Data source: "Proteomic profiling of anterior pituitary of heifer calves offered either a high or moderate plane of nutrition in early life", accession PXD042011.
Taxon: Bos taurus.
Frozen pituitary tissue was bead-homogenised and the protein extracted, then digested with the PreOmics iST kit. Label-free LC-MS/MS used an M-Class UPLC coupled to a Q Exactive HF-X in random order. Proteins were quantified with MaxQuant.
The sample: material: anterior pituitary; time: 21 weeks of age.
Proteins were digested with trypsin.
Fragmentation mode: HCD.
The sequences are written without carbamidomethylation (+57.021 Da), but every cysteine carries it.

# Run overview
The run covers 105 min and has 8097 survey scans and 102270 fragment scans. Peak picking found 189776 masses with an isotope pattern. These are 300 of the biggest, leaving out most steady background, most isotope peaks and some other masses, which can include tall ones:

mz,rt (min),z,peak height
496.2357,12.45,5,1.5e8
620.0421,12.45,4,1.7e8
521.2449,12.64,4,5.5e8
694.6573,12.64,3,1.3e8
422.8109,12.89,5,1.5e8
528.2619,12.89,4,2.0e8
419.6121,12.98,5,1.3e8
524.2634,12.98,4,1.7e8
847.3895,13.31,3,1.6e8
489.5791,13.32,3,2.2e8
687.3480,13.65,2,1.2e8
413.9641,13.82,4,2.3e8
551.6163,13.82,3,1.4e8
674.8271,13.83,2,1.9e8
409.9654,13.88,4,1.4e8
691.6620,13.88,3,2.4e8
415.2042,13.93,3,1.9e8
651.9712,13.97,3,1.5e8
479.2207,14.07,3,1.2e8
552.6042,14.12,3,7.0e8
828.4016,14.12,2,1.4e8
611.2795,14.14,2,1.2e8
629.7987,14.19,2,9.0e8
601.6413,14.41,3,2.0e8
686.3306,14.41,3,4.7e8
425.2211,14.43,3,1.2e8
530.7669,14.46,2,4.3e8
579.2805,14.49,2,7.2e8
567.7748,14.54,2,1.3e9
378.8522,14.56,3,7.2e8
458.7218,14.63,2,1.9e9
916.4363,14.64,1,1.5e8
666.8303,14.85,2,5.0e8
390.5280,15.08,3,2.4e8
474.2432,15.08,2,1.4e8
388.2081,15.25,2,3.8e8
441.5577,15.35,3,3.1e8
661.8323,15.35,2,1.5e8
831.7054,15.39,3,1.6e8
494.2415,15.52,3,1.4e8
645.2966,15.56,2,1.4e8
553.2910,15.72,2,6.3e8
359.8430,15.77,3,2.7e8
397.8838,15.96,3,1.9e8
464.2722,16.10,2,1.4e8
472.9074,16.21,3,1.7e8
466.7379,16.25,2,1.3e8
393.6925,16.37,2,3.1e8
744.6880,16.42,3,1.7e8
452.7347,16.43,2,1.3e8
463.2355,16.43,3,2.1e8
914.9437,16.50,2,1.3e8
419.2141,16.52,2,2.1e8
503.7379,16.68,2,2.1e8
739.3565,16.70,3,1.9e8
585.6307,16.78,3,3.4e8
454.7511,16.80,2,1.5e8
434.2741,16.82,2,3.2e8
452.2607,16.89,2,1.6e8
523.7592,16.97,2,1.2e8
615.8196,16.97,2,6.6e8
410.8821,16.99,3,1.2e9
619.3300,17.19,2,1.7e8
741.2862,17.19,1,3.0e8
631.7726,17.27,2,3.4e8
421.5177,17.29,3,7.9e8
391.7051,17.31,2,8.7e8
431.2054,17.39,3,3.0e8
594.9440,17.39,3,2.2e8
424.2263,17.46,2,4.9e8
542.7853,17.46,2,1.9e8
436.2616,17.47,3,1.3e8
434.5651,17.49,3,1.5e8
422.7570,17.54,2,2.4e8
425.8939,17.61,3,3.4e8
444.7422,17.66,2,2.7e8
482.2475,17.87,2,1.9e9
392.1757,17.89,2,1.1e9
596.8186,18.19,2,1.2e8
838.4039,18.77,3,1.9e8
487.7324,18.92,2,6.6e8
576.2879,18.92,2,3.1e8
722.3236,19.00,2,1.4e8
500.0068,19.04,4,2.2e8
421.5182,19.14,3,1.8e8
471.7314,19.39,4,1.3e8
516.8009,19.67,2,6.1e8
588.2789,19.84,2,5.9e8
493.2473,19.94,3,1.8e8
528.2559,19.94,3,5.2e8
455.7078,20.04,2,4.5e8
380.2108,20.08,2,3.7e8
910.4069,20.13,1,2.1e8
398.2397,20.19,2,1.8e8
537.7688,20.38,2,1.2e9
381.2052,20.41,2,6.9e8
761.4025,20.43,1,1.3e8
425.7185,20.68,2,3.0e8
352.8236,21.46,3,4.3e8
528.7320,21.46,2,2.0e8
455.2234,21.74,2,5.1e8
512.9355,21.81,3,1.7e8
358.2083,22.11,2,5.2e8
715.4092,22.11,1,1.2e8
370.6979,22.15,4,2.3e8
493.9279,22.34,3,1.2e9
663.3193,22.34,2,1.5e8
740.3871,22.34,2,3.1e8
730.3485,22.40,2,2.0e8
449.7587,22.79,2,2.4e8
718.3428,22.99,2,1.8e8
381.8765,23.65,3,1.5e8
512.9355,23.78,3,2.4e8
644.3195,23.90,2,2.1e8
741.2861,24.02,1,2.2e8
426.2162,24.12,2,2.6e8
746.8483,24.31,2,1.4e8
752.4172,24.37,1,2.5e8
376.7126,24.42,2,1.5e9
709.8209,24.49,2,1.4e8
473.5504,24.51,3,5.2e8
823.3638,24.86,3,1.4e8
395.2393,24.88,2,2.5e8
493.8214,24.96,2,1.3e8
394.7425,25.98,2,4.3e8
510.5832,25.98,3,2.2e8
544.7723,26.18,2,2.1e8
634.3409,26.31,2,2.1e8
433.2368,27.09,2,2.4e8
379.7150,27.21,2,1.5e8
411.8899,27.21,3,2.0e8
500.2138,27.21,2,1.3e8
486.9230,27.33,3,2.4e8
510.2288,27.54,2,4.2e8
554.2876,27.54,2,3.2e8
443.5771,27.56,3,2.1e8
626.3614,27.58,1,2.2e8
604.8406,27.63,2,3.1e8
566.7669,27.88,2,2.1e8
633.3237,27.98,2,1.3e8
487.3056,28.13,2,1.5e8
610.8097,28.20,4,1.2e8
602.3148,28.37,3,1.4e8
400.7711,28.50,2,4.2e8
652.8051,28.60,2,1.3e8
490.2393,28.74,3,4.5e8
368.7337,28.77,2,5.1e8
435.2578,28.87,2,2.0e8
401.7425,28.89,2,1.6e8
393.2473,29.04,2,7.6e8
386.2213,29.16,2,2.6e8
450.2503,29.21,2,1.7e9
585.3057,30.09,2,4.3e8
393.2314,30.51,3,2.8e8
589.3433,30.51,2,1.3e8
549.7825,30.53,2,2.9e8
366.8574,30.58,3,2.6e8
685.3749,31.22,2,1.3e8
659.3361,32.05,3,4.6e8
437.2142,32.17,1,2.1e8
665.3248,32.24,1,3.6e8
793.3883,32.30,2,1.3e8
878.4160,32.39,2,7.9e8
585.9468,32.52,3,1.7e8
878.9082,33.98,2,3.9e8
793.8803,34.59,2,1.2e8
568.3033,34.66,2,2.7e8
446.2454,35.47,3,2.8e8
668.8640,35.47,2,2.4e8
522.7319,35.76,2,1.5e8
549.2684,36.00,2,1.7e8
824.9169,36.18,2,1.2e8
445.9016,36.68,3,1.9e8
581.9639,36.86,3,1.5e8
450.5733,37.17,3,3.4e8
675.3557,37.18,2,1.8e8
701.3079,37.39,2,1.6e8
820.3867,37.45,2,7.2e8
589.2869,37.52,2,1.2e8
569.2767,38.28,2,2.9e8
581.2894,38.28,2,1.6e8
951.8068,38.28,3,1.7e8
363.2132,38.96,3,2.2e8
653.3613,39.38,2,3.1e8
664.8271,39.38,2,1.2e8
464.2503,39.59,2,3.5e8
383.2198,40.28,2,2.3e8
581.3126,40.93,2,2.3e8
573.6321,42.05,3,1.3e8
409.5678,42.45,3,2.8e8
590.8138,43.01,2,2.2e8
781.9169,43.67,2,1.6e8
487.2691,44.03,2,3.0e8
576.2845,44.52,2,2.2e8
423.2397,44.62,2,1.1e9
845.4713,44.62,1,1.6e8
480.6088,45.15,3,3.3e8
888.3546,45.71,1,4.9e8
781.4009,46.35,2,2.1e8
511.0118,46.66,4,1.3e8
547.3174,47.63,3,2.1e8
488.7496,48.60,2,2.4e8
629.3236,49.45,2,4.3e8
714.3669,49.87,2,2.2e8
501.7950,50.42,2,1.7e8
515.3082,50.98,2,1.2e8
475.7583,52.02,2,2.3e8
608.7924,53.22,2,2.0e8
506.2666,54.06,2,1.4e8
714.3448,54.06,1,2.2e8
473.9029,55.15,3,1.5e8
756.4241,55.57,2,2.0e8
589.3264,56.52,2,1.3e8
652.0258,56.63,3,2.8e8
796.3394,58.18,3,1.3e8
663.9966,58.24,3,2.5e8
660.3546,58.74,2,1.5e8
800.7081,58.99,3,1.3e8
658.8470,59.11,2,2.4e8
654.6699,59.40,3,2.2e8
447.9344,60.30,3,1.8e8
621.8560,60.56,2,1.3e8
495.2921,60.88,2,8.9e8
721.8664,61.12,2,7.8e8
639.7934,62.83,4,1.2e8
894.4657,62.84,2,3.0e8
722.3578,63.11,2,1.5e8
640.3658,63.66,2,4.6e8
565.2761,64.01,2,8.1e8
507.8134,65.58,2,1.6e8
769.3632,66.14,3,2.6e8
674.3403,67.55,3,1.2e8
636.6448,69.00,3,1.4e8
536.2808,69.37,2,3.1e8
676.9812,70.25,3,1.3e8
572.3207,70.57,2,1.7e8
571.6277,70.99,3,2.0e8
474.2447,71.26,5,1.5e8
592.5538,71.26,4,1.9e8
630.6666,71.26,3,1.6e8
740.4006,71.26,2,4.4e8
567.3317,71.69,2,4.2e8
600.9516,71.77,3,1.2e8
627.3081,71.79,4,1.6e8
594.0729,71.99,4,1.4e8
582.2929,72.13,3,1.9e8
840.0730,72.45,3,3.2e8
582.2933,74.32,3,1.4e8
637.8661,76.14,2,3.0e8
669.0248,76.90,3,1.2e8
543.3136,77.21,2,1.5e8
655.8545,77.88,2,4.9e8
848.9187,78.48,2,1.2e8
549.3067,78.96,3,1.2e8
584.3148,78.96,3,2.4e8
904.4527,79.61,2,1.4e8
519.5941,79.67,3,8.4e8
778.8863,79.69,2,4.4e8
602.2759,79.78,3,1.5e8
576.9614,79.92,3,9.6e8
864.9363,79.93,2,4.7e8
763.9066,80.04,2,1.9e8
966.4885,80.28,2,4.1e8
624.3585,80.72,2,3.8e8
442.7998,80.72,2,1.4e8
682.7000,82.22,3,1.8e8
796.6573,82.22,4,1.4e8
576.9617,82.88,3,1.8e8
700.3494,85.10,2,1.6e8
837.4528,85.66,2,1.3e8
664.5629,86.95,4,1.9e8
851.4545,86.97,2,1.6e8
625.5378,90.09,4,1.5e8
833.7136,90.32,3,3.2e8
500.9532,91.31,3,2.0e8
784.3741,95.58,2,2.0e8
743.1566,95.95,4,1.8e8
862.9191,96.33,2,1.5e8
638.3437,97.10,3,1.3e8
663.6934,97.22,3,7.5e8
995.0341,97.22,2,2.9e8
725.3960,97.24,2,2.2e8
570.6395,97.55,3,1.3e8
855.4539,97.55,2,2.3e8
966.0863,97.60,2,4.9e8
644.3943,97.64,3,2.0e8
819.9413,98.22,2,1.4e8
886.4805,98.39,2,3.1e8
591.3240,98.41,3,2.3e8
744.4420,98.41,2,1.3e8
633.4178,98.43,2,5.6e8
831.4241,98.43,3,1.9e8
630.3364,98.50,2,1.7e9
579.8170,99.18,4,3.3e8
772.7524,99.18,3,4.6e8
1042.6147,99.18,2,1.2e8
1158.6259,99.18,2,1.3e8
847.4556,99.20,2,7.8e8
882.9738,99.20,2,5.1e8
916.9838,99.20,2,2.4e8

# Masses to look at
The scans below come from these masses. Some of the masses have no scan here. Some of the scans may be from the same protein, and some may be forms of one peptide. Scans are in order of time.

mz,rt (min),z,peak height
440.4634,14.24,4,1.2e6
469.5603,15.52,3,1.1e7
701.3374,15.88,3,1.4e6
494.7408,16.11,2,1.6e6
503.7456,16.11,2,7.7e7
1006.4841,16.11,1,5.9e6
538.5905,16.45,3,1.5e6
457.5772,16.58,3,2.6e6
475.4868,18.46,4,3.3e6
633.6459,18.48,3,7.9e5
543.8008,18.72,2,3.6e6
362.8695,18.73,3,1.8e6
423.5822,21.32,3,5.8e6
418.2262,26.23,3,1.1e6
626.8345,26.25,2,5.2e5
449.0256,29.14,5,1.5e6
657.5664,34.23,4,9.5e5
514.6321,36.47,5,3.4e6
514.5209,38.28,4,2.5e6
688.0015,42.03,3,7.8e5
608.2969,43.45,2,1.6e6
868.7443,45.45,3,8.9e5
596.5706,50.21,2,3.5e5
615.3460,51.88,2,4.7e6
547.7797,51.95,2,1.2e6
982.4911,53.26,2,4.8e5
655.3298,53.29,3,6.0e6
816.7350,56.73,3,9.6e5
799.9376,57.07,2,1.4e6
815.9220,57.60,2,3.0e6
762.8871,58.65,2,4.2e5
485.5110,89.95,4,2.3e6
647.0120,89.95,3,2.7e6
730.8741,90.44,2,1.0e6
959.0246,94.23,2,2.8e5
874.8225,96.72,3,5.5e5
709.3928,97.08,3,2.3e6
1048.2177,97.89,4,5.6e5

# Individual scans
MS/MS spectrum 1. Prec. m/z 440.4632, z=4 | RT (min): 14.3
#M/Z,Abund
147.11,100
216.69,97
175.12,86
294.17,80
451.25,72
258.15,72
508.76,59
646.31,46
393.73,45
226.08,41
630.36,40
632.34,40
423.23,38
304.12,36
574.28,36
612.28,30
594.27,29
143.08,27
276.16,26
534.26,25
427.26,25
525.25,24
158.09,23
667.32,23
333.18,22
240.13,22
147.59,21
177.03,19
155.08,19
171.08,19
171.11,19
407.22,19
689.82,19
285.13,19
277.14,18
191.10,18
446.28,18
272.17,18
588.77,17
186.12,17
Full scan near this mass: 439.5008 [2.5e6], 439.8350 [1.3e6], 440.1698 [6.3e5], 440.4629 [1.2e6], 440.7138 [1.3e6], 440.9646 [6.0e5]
ID: RHSSGSMDDRPSLSAR, near certain, 99%
From: Small G protein signaling modulator 1 (SGSM1, A0A3Q1MVQ9)
Ions assigned: 147.59 b2^2+ | 158.09 y1-NH3 | 175.12 y1 | 191.10 b3^2+ | 258.15 y5-H2O^2+ | 276.16 b2-H2O | 277.14 b2-NH3 | 294.17 b2 | 333.18 y3 | 393.73 y7^2+ | 446.28 y4 | 451.25 y8^2+ | 508.76 y9^2+ | 525.25 b5 | 574.28 y10^2+ | 594.27 b6-H2O | 612.28 b6 | 630.36 y6 | 646.31 y12^2+ | 689.82 y13^2+

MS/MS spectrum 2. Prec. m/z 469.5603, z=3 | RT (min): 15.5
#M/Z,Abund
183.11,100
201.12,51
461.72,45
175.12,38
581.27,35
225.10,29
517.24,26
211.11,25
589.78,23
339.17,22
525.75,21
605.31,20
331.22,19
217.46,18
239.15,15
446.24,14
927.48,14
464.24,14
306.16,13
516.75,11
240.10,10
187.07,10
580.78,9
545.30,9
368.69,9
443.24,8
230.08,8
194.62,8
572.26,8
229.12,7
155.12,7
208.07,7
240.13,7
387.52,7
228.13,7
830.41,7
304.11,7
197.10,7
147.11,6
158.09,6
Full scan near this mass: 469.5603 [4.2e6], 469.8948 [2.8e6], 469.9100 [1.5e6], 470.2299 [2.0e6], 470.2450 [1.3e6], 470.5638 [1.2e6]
ID: EVQQGEEFERR, near certain, 99%
From: Adenylate kinase isoenzyme 1 (AK1, P00570)
Ions assigned: 158.09 y1-NH3 | 175.12 y1 | 187.07 GE internal | 201.12 a2 | 211.11 b2-H2O | 228.13 VQ internal | 229.12 b2 | 331.22 y2 | 339.17 b3-H2O | 368.69 y5^2+ | 443.24 y3-NH3 | 461.72 y7^2+ | 516.75 y8-H2O^2+ | 517.24 y8-NH3^2+ | 525.75 y8^2+ | 580.78 y9-H2O^2+ | 581.27 y9-NH3^2+ | 589.78 y9^2+

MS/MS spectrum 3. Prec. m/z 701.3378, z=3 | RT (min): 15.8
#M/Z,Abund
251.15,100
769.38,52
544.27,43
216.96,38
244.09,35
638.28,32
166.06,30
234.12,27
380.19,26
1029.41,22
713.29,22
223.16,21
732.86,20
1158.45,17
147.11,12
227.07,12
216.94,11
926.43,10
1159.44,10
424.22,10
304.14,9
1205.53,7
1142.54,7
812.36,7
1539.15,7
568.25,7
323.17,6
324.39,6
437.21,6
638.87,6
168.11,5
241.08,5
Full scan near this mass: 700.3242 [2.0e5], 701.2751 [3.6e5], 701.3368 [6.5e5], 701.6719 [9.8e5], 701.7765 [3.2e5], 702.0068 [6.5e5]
ID: LHEEEPPQNMKPQPGNEK, very likely, 90%
From: Eukaryotic translation initiation factor 2A (EIF2A, A0AAA9SB04)
Ions assigned: 147.11 y1 | 223.16 a2 | 244.09 NE internal | 251.15 b2 | 323.17 PPQ internal | 380.19 b3 | 437.21 PPQN internal | 544.27 y5 | 568.25 PPQNM internal | 638.28 b5 | 732.86 y13^2+ | 769.38 y7 | 926.43 y16^2+ | 1205.53 b10

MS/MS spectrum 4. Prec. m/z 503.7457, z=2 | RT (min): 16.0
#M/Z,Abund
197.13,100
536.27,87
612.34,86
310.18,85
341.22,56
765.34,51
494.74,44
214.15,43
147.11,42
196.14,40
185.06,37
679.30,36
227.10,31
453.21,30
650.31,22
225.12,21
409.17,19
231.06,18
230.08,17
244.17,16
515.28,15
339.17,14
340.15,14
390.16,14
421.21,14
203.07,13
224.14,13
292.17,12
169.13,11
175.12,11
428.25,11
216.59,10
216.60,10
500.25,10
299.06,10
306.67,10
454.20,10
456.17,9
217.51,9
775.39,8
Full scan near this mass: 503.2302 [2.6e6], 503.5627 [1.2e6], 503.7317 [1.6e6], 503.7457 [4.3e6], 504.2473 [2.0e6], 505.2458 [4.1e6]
ID: QIDNPEYK, near certain, 99%
From: Calreticulin (CALR, P52193)
Ions assigned: 147.11 y1 | 214.15 a2 | 224.14 b2-H2O | 225.12 b2-NH3 | 227.10 PE internal | 230.08 DN internal | 292.17 y2-H2O | 310.18 y2 | 339.17 b3-H2O | 340.15 b3-NH3 | 390.16 PEY internal | 421.21 y3-H2O | 453.21 b4-H2O | 456.17 DNPE internal | 494.74 p-H2O^2+ | 536.27 y4 | 650.31 y5 | 679.30 b6-H2O | 765.34 y6

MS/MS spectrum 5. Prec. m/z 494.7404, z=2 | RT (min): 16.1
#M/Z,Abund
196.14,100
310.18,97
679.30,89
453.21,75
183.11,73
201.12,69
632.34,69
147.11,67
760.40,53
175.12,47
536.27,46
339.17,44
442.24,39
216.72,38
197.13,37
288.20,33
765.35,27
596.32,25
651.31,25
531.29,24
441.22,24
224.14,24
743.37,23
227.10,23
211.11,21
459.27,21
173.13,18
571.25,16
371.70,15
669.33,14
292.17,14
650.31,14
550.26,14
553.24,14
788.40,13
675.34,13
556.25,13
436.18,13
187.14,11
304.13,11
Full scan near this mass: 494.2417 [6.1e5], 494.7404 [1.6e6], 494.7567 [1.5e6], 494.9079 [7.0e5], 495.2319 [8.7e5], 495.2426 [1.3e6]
Compared with scan 4, this peptide measures about 18.01 Da lighter. Shared peaks include scan 4's y1, y2, y4 and y5.
ID: QID(-18.01)NPEYK, toss-up, 55%
From: Calreticulin (CALR, P52193), if the peptide is right
Ions assigned: 147.11 y1 | 224.14 b2-H2O | 292.17 y2-H2O | 310.18 y2 | 339.17 b3 | 436.18 b4-NH3 | 453.21 b4 | 536.27 y4 | 550.26 b5 | 650.31 y5 | 651.31 a6 | 679.30 b6

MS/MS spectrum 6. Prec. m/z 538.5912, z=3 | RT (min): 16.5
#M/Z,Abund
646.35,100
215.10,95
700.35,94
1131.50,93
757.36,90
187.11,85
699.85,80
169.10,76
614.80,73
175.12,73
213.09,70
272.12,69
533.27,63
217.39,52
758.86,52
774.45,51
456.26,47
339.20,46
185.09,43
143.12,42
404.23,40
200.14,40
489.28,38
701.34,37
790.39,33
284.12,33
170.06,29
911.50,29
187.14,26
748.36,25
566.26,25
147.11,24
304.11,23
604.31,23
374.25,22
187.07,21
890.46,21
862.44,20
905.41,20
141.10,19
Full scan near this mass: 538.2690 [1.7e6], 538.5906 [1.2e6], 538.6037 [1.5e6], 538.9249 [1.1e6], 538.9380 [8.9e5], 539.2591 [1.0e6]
ID: PDAAKPEDWDDRAK, near certain, 99%
From: Calreticulin (CALR, P52193)
Ions assigned: 147.11 y1 | 185.09 a2 | 200.14 y2-H2O | 213.09 b2 | 284.12 b3 | 374.25 y3 | 489.28 y4 | 566.26 y9^2+ | 604.31 y5 | 701.34 y12^2+ | 758.86 y13^2+ | 790.39 y6 | 905.41 y7 | 1131.50 y9

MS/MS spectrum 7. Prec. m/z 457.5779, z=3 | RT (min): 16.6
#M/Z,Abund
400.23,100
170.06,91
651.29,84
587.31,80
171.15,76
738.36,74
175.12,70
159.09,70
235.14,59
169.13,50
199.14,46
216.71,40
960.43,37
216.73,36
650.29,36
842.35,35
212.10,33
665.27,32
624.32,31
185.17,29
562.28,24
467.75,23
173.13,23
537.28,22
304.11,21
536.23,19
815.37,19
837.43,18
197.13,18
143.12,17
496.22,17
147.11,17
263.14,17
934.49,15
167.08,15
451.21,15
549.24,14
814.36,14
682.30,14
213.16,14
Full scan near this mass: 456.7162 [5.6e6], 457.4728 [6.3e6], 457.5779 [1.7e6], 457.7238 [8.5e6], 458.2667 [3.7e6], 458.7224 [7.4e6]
ID: VVVLSSSHSYHR, very likely, 90%
From: Proteasome assembly chaperone 2 (PSMG2, Q2NL24)
Ions assigned: 171.15 a2 | 175.12 y1 | 199.14 b2 | 562.28 y4 | 682.30 y5-NH3 | 960.43 y8
Further peaks fit a co-eluting peptide: WATHGEPNPVNSHPQR, charge 4, m/z 457.47; its peaks: 400.23 y3 | 624.32 y5 | 738.36 y6 | 837.43 y7 | 934.49 y8

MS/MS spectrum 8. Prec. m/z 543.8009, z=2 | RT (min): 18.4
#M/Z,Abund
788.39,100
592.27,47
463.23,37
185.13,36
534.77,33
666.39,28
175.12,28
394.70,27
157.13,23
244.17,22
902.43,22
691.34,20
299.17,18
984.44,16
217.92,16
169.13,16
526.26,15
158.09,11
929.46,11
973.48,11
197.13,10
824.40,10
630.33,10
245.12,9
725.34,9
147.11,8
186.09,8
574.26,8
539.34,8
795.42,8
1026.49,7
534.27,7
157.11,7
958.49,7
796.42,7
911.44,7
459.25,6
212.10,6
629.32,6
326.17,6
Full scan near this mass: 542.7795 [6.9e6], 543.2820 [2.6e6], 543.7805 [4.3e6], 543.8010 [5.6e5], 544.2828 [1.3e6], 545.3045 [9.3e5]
ID: KYEPPVPTR, very likely, 90%
From: 26S proteasome regulatory subunit 4 (PSMC1, A4FUZ3)
Ions assigned: 157.11 y1-H2O | 158.09 y1-NH3 | 175.12 y1 | 666.39 y6 | 795.42 y7 | 958.49 y8

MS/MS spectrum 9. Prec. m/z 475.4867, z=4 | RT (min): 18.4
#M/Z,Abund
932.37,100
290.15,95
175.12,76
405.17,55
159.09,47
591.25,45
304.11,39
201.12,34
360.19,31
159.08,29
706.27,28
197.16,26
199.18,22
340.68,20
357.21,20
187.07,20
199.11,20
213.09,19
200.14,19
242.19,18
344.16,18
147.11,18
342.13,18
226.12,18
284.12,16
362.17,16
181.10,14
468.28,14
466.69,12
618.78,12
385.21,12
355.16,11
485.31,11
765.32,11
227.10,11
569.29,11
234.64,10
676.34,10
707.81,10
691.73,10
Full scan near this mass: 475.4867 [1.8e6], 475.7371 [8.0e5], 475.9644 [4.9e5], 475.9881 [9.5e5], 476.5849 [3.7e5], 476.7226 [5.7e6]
ID: KIKDPDAAKPEDWDDR, near certain, 99%
From: Calreticulin (CALR, P52193)
Ions assigned: 159.08 DA-CO internal | 159.09 imm. W | 175.12 y1 | 187.07 DA internal | 199.11 PE-CO internal | 200.14 AK internal | 213.09 DP internal | 227.10 PE internal | 234.64 b4-NH3^2+ | 242.19 b2 | 284.12 PDA internal | 290.15 y2 | 340.68 b6-NH3^2+ | 342.13 PED internal | 355.16 PDAA internal | 357.21 IKD internal | 405.17 y3 | 466.69 y7^2+ | 468.28 b4-NH3 | 485.31 b4 | 591.25 y4 | 706.27 y5 | 707.81 y12^2+ | 765.32 y13^2+ | 932.37 y7

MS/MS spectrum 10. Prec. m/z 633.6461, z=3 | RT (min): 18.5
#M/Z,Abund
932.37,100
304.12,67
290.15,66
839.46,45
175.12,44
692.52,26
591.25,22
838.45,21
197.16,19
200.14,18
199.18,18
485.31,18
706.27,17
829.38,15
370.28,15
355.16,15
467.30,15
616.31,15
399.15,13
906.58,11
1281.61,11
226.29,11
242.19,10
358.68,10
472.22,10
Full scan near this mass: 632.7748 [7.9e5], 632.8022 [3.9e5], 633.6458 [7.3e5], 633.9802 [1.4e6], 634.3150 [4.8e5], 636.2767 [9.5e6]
Same neutral mass as scan 9, at another charge and at about the same time. The peaks in common include that scan's b2, b4, y1, y2, y4, y5 and y7.
ID: KIKDPDAAKPEDWDDR, near certain, 99%
From: Calreticulin (CALR, P52193)
Ions assigned: 175.12 y1 | 200.14 AK internal | 242.19 b2 | 290.15 y2 | 355.16 PDAA internal | 370.28 b3 | 399.15 DPDA internal | 467.30 b4-H2O | 485.31 b4 | 591.25 y4 | 706.27 y5 | 829.38 y14^2+ | 839.46 b8 | 932.37 y7

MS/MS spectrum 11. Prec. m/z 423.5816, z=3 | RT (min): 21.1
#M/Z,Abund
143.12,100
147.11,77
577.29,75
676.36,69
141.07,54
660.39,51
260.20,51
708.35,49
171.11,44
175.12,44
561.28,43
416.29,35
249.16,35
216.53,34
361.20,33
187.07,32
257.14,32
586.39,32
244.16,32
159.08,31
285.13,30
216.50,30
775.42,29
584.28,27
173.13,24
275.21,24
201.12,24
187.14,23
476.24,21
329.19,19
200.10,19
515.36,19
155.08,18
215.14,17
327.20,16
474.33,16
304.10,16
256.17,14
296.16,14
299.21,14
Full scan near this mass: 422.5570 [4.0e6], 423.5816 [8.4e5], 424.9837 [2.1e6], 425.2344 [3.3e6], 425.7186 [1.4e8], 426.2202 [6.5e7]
ID: VAAAQNQVQVLK, very likely, 90%
From: Kinesin family member 7 (KIF7, A0A3Q1LM07)
Ions assigned: 143.12 a2 | 147.11 y1 | 171.11 b2 | 244.16 y4^2+ | 260.20 y2 | 327.20 VQV internal | 586.39 y5

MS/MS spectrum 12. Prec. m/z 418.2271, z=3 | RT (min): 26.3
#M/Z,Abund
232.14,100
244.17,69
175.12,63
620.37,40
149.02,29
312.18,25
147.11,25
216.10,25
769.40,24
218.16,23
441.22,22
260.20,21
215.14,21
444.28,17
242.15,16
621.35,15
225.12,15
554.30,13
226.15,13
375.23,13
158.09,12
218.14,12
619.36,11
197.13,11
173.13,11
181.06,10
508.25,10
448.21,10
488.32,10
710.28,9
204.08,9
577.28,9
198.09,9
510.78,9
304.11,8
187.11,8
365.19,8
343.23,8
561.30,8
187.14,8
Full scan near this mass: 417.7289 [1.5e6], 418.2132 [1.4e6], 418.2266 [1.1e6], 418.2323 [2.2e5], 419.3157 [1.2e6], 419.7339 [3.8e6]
ID: LQELGGTLEHR, near certain, 99%
From: Thiamine-triphosphatase (THTPA, Q8MKF1)
Ions assigned: 158.09 y1-NH3 | 175.12 y1 | 198.09 GGT-H2O internal | 216.10 GGT internal | 225.12 b2-NH3 | 242.15 b2 | 312.18 y2 | 441.22 y3 | 554.30 y4 | 769.40 y7

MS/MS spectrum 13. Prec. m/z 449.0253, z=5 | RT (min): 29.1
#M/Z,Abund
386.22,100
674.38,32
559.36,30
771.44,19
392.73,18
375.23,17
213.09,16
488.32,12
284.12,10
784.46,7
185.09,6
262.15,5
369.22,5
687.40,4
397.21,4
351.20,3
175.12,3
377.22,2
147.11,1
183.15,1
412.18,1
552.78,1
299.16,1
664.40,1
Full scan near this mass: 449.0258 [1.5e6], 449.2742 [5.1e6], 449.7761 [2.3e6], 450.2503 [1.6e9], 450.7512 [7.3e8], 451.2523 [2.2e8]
ID: CRDAGTELTGHLVPHHDGLR, toss-up, 55%; alternatively ELEEKCRTQSEQFSLLSR as its M+1 isotope, long shot, 5%
From: Cadherin EGF LAG seven-pass G-type receptor 2 (CELSR2, G3MXZ5), if the peptide is right
Ions assigned under the best match: 175.12 y1 | 299.16 y5^2+

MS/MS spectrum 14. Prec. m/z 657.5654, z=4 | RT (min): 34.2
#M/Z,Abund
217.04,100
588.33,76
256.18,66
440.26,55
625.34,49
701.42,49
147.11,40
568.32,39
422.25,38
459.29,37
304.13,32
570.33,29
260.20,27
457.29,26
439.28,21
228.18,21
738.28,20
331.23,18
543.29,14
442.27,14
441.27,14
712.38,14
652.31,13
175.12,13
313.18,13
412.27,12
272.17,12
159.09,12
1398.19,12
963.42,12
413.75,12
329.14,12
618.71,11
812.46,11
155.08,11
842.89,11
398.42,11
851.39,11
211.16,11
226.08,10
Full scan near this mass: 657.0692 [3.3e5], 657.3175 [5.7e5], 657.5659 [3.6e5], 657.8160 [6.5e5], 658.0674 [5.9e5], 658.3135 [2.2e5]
ID: unassigned

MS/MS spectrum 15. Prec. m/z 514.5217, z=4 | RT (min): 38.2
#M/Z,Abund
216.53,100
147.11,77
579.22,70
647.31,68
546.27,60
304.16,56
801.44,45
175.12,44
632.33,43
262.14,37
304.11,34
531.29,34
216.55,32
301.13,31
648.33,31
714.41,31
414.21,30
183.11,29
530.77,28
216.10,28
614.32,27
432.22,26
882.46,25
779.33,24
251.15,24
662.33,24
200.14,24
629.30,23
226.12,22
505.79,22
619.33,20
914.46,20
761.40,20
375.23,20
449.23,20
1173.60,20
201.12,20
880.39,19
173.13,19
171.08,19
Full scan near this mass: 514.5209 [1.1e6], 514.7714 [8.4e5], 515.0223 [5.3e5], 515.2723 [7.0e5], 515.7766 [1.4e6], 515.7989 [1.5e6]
ID: RTSSNTLHYIHIEQLDK, near certain, 99%
From: E3 ubiquitin-protein ligase HUWE1 (HUWE1, A0AAA9SGA6)
Ions assigned: 147.11 y1 | 262.14 y2 | 375.23 y3 | 414.21 b4-H2O | 432.22 b4 | 449.23 b8^2+ | 530.77 b9^2+ | 546.27 b5 | 614.32 y5-H2O | 629.30 b6-H2O | 632.33 y5 | 647.31 b6 | 648.33 y10^2+ | 882.46 y7 | 1173.60 b10

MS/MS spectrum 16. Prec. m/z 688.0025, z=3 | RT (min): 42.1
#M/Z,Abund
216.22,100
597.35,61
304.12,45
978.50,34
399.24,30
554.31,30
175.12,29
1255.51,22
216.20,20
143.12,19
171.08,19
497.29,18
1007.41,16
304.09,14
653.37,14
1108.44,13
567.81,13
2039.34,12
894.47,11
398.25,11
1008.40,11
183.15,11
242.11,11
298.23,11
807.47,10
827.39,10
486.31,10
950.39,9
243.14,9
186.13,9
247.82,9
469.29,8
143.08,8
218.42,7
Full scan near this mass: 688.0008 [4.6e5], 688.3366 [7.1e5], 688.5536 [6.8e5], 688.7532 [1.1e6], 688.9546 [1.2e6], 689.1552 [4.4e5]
ID: RGIAAQPLFTGYCEHEGR, very likely, 90%
From: Beta-hexosaminidase (HEXB, H7BWW2)
Ions assigned: 175.12 y1 | 398.25 b4 | 469.29 b5 | 597.35 b6 | 807.47 b8 | 950.39 y7 | 1007.41 y8 | 1108.44 y9 | 1255.51 y10

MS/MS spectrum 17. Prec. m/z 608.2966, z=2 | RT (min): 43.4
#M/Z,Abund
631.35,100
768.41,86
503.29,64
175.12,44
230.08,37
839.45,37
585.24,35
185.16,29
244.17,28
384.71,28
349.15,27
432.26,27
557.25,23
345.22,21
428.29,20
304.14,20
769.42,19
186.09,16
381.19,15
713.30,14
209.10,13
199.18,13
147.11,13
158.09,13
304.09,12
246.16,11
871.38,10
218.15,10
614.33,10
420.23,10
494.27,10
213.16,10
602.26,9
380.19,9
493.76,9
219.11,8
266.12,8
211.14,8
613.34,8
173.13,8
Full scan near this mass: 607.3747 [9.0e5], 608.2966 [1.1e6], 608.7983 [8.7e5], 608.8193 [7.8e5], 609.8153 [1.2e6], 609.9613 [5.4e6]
ID: GGDFAHQASVAR, near certain, 99%
From: Tripeptidyl-peptidase 1 (TPP1, Q0V8B6)
Ions assigned: 158.09 y1-NH3 | 175.12 y1 | 209.10 AH internal | 219.11 FA internal | 230.08 b3 | 246.16 y2 | 266.12 HQ internal | 345.22 y3 | 384.71 y7^2+ | 432.26 y4 | 493.76 y9^2+ | 503.29 y5 | 557.25 a6 | 585.24 b6 | 613.34 y6-H2O | 614.33 y6-NH3 | 631.35 y6 | 713.30 b7 | 768.41 y7 | 839.45 y8

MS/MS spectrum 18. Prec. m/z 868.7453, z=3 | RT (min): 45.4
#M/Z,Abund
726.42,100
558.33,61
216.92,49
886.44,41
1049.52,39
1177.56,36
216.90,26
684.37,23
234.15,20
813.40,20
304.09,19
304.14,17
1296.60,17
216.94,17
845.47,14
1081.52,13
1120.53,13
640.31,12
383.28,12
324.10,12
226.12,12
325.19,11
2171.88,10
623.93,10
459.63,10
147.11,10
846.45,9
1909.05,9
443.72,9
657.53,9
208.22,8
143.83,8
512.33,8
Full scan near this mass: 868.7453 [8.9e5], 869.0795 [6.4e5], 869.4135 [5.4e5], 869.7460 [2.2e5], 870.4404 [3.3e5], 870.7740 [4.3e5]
ID: RLLEGDEGPNTGGMGAYCPAPQVSK, near certain, 99%
From: Trifunctional purine biosynthetic protein adenosine-3 (GART, Q59A32)
Ions assigned: 147.11 y1 | 226.12 PQ internal | 234.15 y2 | 324.10 YC internal | 325.19 PQV internal | 383.28 b3 | 443.72 y8^2+ | 512.33 b4 | 558.33 y5 | 640.31 b13-NH3^2+ | 684.37 b6 | 726.42 y7 | 813.40 b7 | 886.44 y8 | 1049.52 y9 | 1081.52 b10 | 1120.53 y10 | 1177.56 y11 | 1296.60 b13

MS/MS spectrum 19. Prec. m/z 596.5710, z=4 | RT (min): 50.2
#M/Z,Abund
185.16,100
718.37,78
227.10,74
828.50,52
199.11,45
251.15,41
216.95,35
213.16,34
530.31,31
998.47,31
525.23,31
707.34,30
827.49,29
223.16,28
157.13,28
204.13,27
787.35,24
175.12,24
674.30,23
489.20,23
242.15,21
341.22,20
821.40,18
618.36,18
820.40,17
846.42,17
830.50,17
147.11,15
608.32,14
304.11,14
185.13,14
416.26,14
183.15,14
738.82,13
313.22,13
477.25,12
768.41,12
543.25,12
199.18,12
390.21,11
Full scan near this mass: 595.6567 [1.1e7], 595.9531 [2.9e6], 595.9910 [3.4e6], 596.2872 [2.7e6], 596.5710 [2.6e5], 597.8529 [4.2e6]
ID: LRGIRVLPEFDSPGHTESWGK as its M+2 isotope, very likely, 90%
From: Beta-hexosaminidase (HEXB, H7BWW2)
Ions assigned: 147.11 y1 | 204.13 y2 | 390.21 y3 | 477.25 y4 | 489.20 PEFD internal | 525.23 y14^3+ | 543.25 y10^2+ | 674.30 y12^2+ | 707.34 y6 | 738.82 y13^2+ | 787.35 y14^2+ | 998.47 y9

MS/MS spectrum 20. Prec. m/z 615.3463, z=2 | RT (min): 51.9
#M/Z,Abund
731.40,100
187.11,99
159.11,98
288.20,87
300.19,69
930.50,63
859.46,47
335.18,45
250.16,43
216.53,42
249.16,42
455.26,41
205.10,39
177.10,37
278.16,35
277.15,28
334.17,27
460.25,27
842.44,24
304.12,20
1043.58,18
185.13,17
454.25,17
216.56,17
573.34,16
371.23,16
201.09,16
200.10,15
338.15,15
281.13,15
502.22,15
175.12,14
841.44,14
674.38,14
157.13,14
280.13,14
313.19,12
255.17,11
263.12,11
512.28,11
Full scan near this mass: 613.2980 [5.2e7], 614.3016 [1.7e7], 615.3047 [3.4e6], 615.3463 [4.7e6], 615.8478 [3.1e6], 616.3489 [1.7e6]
ID: SVLAQGTLGDLR, near certain, 99%
From: Trans-1,2-dihydrobenzene-1,2-diol dehydrogenase (DHDH, Q148L6)
Ions assigned: 157.13 LA-CO internal | 159.11 a2 | 175.12 y1 | 185.13 LA internal | 187.11 b2 | 200.10 AQ internal | 288.20 y2 | 300.19 b3 | 313.19 LAQ internal | 371.23 b4 | 460.25 y4 | 573.34 y5 | 674.38 y6 | 731.40 y7 | 841.44 y8-H2O | 842.44 y8-NH3 | 859.46 y8 | 930.50 y9 | 1043.58 y10

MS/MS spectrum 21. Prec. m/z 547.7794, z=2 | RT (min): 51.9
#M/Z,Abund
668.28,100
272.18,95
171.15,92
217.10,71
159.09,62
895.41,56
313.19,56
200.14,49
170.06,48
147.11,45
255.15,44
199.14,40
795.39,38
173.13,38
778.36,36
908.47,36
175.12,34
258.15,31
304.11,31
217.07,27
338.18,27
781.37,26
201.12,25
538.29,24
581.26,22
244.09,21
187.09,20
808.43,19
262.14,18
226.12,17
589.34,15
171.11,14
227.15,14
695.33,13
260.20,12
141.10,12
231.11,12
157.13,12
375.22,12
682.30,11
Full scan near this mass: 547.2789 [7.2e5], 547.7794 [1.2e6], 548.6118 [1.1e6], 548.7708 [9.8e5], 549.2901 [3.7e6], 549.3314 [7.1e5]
ID: WIQEYLDK, near certain, 99%
From: Stromal cell-derived factor 1 (CXCL12, A0ABI0P786)
Ions assigned: 147.11 y1 | 159.09 imm. W | 262.14 y2 | 272.18 a2 | 375.22 y3 | 538.29 y4 | 778.36 y6-NH3 | 795.39 y6 | 908.47 y7

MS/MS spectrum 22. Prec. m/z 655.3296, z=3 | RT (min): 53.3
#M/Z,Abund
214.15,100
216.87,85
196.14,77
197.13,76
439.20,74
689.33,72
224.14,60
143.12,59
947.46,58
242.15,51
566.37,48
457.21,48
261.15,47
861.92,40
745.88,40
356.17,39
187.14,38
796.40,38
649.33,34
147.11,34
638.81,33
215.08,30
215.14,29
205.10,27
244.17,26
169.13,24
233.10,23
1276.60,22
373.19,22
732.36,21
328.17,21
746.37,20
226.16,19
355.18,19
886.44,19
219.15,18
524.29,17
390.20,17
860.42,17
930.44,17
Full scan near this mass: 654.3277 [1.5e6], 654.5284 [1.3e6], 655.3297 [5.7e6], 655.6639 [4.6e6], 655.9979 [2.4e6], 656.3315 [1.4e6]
ID: QLMTLTSELSQARDENK, near certain, 99%
From: Ezrin (EZR, P31976)
Ions assigned: 147.11 y1 | 187.14 TL-CO internal | 197.13 TL-H2O internal | 205.10 MT-CO internal | 214.15 a2 | 215.08 MT-H2O internal | 215.14 TL internal | 224.14 b2-H2O | 233.10 MT internal | 242.15 b2 | 261.15 y2 | 355.18 b3-H2O | 356.17 b3-NH3 | 373.19 b3 | 390.20 y3 | 457.21 b4-NH3 | 638.81 y11^2+ | 649.33 p-H2O^3+ | 689.33 y12^2+ | 732.36 y6 | 745.88 y13^2+ | 796.40 y14^2+ | 860.42 y7 | 861.92 y15^2+ | 886.44 b8-H2O | 947.46 y8 | 1276.60 y11

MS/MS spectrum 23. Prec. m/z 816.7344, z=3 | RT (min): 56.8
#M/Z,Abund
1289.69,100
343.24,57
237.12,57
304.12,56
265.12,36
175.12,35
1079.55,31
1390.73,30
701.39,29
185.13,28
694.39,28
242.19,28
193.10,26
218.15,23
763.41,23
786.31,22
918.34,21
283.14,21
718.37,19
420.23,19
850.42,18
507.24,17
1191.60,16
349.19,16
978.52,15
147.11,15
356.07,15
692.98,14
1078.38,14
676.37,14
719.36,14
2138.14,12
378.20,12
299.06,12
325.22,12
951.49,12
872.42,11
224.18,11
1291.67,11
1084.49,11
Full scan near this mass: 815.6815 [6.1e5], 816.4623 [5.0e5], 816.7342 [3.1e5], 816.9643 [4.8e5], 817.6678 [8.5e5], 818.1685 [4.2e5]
ID: TYLEVVHSVYMSSTSSASGTGRK as its M+1 isotope, very likely, 90%
From: E3 UFM1-protein ligase 1 (UFL1, A1A4I9)
Ions assigned: 147.11 y1 | 237.12 a2 | 265.12 b2 | 378.20 b3 | 507.24 b4 | 676.37 y7 | 763.41 y8 | 951.49 y10 | 1191.60 b10

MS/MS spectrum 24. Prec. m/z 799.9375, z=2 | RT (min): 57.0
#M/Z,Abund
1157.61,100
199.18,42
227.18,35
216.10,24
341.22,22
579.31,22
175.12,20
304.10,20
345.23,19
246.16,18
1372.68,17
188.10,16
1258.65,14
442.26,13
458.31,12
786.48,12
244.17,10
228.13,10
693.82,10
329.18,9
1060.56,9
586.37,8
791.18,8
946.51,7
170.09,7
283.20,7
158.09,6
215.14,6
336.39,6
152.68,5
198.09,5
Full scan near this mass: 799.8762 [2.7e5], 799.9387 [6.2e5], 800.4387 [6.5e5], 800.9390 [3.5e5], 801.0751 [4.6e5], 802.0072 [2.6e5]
ID: ILNTPNCSLQIVAR, near certain, 99%
From: Stromal cell-derived factor 1 (CXCL12, A0ABI0P786)
Ions assigned: 158.09 y1-NH3 | 175.12 y1 | 188.10 NT-CO internal | 198.09 NT-H2O internal | 199.18 a2 | 216.10 NT internal | 227.18 b2 | 228.13 LN internal | 246.16 y2 | 329.18 LNT internal | 341.22 b3 | 345.23 y3 | 442.26 b4 | 458.31 y4 | 579.31 y10^2+ | 586.37 y5 | 786.48 y7 | 946.51 y8 | 1060.56 y9 | 1157.61 y10 | 1258.65 y11

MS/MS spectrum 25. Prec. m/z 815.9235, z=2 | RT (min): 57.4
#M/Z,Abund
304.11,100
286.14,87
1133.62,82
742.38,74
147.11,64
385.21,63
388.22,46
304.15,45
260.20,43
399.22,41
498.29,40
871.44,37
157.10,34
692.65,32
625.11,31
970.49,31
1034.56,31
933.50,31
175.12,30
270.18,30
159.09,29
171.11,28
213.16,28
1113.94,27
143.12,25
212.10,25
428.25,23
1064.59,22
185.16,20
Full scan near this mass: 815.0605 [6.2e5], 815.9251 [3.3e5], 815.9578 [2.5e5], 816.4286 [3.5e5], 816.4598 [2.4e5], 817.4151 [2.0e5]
ID: VAVLDYVEPSPQGTR, very likely, 90%
From: Thioredoxin reductase 2, mitochondrial (TXNRD2, Q9N2I8)
Ions assigned: 143.12 a2 | 171.11 b2 | 175.12 y1 | 270.18 b3 | 399.22 AVLD internal | 498.29 b5 | 742.38 y7 | 970.49 y9

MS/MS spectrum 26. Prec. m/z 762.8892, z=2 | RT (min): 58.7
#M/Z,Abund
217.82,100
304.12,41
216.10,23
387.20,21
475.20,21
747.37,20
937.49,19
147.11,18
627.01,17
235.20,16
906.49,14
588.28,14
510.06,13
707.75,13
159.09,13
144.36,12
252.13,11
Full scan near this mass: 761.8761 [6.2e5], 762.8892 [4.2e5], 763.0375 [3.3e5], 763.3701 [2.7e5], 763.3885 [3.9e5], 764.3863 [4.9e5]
ID: (-17.03)-QPEHLGLDQYTIK, very likely, 90%
From: Calcium uptake protein 1, mitochondrial (MICU1, Q0IIL1)
Ions assigned: 147.11 y1 | 475.20 b4 | 588.28 b5 | 937.49 y8

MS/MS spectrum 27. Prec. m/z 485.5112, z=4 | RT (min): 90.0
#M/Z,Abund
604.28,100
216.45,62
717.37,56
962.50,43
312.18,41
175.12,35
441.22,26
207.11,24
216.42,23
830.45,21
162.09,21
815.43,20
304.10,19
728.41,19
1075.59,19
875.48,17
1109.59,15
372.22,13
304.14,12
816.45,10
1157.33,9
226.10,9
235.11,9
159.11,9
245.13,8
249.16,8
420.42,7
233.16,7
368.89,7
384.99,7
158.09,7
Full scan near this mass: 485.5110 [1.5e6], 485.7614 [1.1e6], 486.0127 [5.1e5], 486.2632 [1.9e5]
ID: FSVDRPFLFLIYEHR, near certain, 99%
From: Serpin family D member 1 (SERPIND1, F6R4P6)
Ions assigned: 158.09 y1-NH3 | 175.12 y1 | 207.11 a2 | 235.11 b2 | 245.13 PF internal | 312.18 y2 | 441.22 y3 | 604.28 y4 | 717.37 y5 | 830.45 y6 | 962.50 b8

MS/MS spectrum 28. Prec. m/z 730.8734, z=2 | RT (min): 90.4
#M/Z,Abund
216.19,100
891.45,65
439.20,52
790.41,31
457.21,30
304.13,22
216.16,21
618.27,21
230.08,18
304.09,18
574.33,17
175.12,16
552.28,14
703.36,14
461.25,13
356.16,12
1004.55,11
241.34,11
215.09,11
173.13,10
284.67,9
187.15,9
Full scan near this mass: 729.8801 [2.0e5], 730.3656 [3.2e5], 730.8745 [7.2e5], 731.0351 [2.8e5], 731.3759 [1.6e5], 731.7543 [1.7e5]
ID: (-17.03)-QLMTLTSELSQAR, near certain, 99%
From: Ezrin (EZR, P31976)
Ions assigned: 175.12 y1 | 356.16 b3 | 439.20 b4-H2O | 457.21 b4 | 461.25 y4 | 552.28 b5-H2O | 574.33 y5 | 703.36 y6 | 790.41 y7 | 891.45 y8 | 1004.55 y9

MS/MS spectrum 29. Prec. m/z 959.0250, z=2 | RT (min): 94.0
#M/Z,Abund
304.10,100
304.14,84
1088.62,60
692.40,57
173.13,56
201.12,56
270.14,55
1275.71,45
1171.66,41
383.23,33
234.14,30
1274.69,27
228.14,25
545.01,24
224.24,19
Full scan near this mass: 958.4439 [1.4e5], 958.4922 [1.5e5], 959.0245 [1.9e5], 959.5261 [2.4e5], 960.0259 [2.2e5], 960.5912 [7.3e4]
ID: SISINQWGSQLGLSVLSK, toss-up, 60%
From: E3 ubiquitin-protein ligase HUWE1 (HUWE1, A0AAA9SGA6), if the peptide is right
Ions assigned: 173.13 a2 | 201.12 b2 | 228.14 IN internal | 234.14 y2 | 270.14 b3-H2O | 383.23 b4-H2O | 1088.62 y11 | 1274.69 y12

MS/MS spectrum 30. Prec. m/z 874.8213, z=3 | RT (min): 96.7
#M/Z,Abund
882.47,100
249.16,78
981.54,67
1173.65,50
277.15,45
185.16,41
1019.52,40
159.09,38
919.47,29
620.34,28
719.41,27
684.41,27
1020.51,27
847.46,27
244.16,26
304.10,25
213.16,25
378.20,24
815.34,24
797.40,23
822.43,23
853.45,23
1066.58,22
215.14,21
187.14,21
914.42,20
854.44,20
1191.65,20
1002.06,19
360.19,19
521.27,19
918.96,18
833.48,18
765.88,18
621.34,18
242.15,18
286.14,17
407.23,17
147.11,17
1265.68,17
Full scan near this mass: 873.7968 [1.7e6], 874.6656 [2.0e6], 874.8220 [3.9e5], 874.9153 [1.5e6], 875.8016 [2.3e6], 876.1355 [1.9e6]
ID: YLTLEDVAELVRPSPLTLHTVQK, toss-up, 60%
From: Tripeptidyl-peptidase 1 (TPP1, Q0V8B6), if the peptide is right
Ions assigned: 147.11 y1 | 249.16 a2 | 277.15 b2 | 286.14 DVA internal | 360.19 b3-H2O | 378.20 b3 | 1002.06 y18^2+ | 1066.58 y19^2+ | 1173.65 y21^2+
Further peaks fit a co-eluting peptide: LVEGILHAPDAGWGNLVYVVNYPK, charge 3, m/z 875.47; its peaks: 213.16 b2 | 244.16 y2 | 407.23 y3 | 521.27 y4 | 620.34 y5 | 719.41 y6 | 833.48 b8 | 882.47 y7 | 981.54 y8 | 1265.68 y11

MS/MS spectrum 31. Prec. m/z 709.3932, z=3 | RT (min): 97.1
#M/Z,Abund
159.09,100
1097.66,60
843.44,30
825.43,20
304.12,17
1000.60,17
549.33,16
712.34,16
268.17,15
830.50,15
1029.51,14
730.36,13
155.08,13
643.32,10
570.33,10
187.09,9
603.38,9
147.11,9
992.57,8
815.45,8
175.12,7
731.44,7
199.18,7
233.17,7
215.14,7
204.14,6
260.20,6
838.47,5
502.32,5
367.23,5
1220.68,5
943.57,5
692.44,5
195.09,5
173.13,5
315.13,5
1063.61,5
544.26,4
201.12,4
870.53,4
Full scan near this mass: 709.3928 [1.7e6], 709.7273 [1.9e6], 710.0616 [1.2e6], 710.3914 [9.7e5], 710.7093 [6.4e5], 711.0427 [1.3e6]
ID: HGVSYVSLWPGLVQTELLK, near certain, 99%
From: Dehydrogenase/reductase (SDR family) member 1 (DHRS1, Q2KIS4)
Ions assigned: 147.11 y1 | 155.08 PG internal | 159.09 imm. W | 173.13 SL-CO internal | 195.09 b2 | 201.12 SL internal | 260.20 y2 | 268.17 PGL internal | 367.23 PGLV internal | 502.32 y4 | 544.26 b5 | 549.33 y10^2+ | 603.38 y5 | 643.32 b6 | 712.34 b7-H2O | 730.36 b7 | 731.44 y6 | 815.45 a8 | 825.43 b8-H2O | 830.50 y7 | 843.44 b8 | 943.57 y8 | 1000.60 y9 | 1029.51 b9 | 1097.66 y10

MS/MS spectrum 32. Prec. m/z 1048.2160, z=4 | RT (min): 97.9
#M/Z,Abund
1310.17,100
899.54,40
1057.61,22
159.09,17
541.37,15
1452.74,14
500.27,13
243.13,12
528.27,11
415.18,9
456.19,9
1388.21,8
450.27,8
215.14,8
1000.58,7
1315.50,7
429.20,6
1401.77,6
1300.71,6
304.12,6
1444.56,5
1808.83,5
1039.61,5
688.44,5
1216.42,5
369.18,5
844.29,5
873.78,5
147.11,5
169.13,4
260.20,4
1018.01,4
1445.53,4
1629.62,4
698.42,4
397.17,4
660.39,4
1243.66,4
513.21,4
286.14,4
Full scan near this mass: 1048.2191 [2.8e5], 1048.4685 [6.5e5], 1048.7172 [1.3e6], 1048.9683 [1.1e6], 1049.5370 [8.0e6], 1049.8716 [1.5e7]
ID: GCHESCLNEEVEGQGFCSGPGWDPVTGWGTPNFPALLK, very likely, 90%
From: Tripeptidyl-peptidase 1 (TPP1, Q0V8B6)
Ions assigned: 147.11 y1 | 159.09 imm. W | 260.20 y2 | 286.14 VEG internal | 415.18 EVEG internal | 450.27 y8^2+ | 456.19 PGWD internal | 541.37 y5 | 688.44 y6 | 844.29 b7 | 899.54 y8 | 1000.58 y9 | 1018.01 y19-H2O^2+ | 1039.61 y10-H2O | 1057.61 y10 | 1216.42 b10 | 1243.66 y11 | 1300.71 y12 | 1315.50 b11 | 1401.77 y13 | 1444.56 b12 | 1629.62 b14

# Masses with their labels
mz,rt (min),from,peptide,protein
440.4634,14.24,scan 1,RHSSGSMDDRPSLSAR,SGSM1
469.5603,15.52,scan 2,EVQQGEEFERR,AK1
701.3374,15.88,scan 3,LHEEEPPQNMKPQPGNEK,EIF2A
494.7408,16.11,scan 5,QID(-18.01)NPEYK (uncertain),"CALR, if the peptide is right"
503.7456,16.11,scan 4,QIDNPEYK,CALR
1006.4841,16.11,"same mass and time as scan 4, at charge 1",QIDNPEYK,CALR
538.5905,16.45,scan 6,PDAAKPEDWDDRAK,CALR
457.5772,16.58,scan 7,VVVLSSSHSYHR,PSMG2
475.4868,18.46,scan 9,KIKDPDAAKPEDWDDR,CALR
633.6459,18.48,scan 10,KIKDPDAAKPEDWDDR,CALR
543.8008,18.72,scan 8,KYEPPVPTR,PSMC1
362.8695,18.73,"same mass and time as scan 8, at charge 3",KYEPPVPTR,PSMC1
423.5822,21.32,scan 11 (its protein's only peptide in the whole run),VAAAQNQVQVLK,KIF7 (rests on one peptide)
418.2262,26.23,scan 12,LQELGGTLEHR,THTPA
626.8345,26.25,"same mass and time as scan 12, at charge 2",LQELGGTLEHR,THTPA
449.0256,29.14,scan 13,CRDAGTELTGHLVPHHDGLR (uncertain),"CELSR2, if the peptide is right"
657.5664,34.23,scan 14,unknown,-
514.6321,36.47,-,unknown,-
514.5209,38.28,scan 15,RTSSNTLHYIHIEQLDK,HUWE1
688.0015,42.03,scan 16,RGIAAQPLFTGYCEHEGR,HEXB
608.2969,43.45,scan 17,GGDFAHQASVAR,TPP1
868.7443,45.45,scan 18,RLLEGDEGPNTGGMGAYCPAPQVSK,GART
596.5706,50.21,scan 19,LRGIRVLPEFDSPGHTESWGK as its M+2 isotope,HEXB
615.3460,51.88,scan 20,SVLAQGTLGDLR,DHDH
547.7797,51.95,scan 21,WIQEYLDK,CXCL12
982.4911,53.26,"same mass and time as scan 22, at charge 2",QLMTLTSELSQARDENK,EZR
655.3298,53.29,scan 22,QLMTLTSELSQARDENK,EZR
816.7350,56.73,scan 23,TYLEVVHSVYMSSTSSASGTGRK as its M+1 isotope,UFL1
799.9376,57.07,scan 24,ILNTPNCSLQIVAR,CXCL12
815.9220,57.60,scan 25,VAVLDYVEPSPQGTR,TXNRD2
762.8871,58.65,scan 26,(-17.03)-QPEHLGLDQYTIK,MICU1
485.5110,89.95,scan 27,FSVDRPFLFLIYEHR,SERPIND1
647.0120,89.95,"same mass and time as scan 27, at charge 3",FSVDRPFLFLIYEHR,SERPIND1
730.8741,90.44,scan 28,(-17.03)-QLMTLTSELSQAR,EZR
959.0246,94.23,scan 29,SISINQWGSQLGLSVLSK (uncertain),"HUWE1, if the peptide is right"
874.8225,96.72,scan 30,YLTLEDVAELVRPSPLTLHTVQK (uncertain),"TPP1, if the peptide is right"
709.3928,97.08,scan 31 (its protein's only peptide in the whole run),HGVSYVSLWPGLVQTELLK,DHRS1 (rests on one peptide)
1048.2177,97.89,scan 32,GCHESCLNEEVEGQGFCSGPGWDPVTGWGTPNFPALLK,TPP1

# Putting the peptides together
- Scans 4, 6, 9 and 10: 3 peptides of Calreticulin (CALR, P52193). These scans cover residues 207-224 and 279-286 of its 417 residues. Scan 5 may belong here too.
- Scans 16 and 19: 2 peptides of Beta-hexosaminidase (HEXB, H7BWW2). These scans cover residues 260-280 and 519-536 of its 537 residues.
- Scans 17 and 32: 2 peptides of Tripeptidyl-peptidase 1 (TPP1, Q0V8B6). These scans cover residues 248-259 and 521-558 of its 563 residues. Scan 30 may belong here too.
- Scans 21 and 24: 2 peptides of Stromal cell-derived factor 1 (CXCL12, A0ABI0P786). These scans cover residues 49-62 and 78-85 of its 119 residues.
- Scans 22 and 28: 2 peptides of Ezrin (EZR, P31976). These scans cover residues 525-541 of its 581 residues.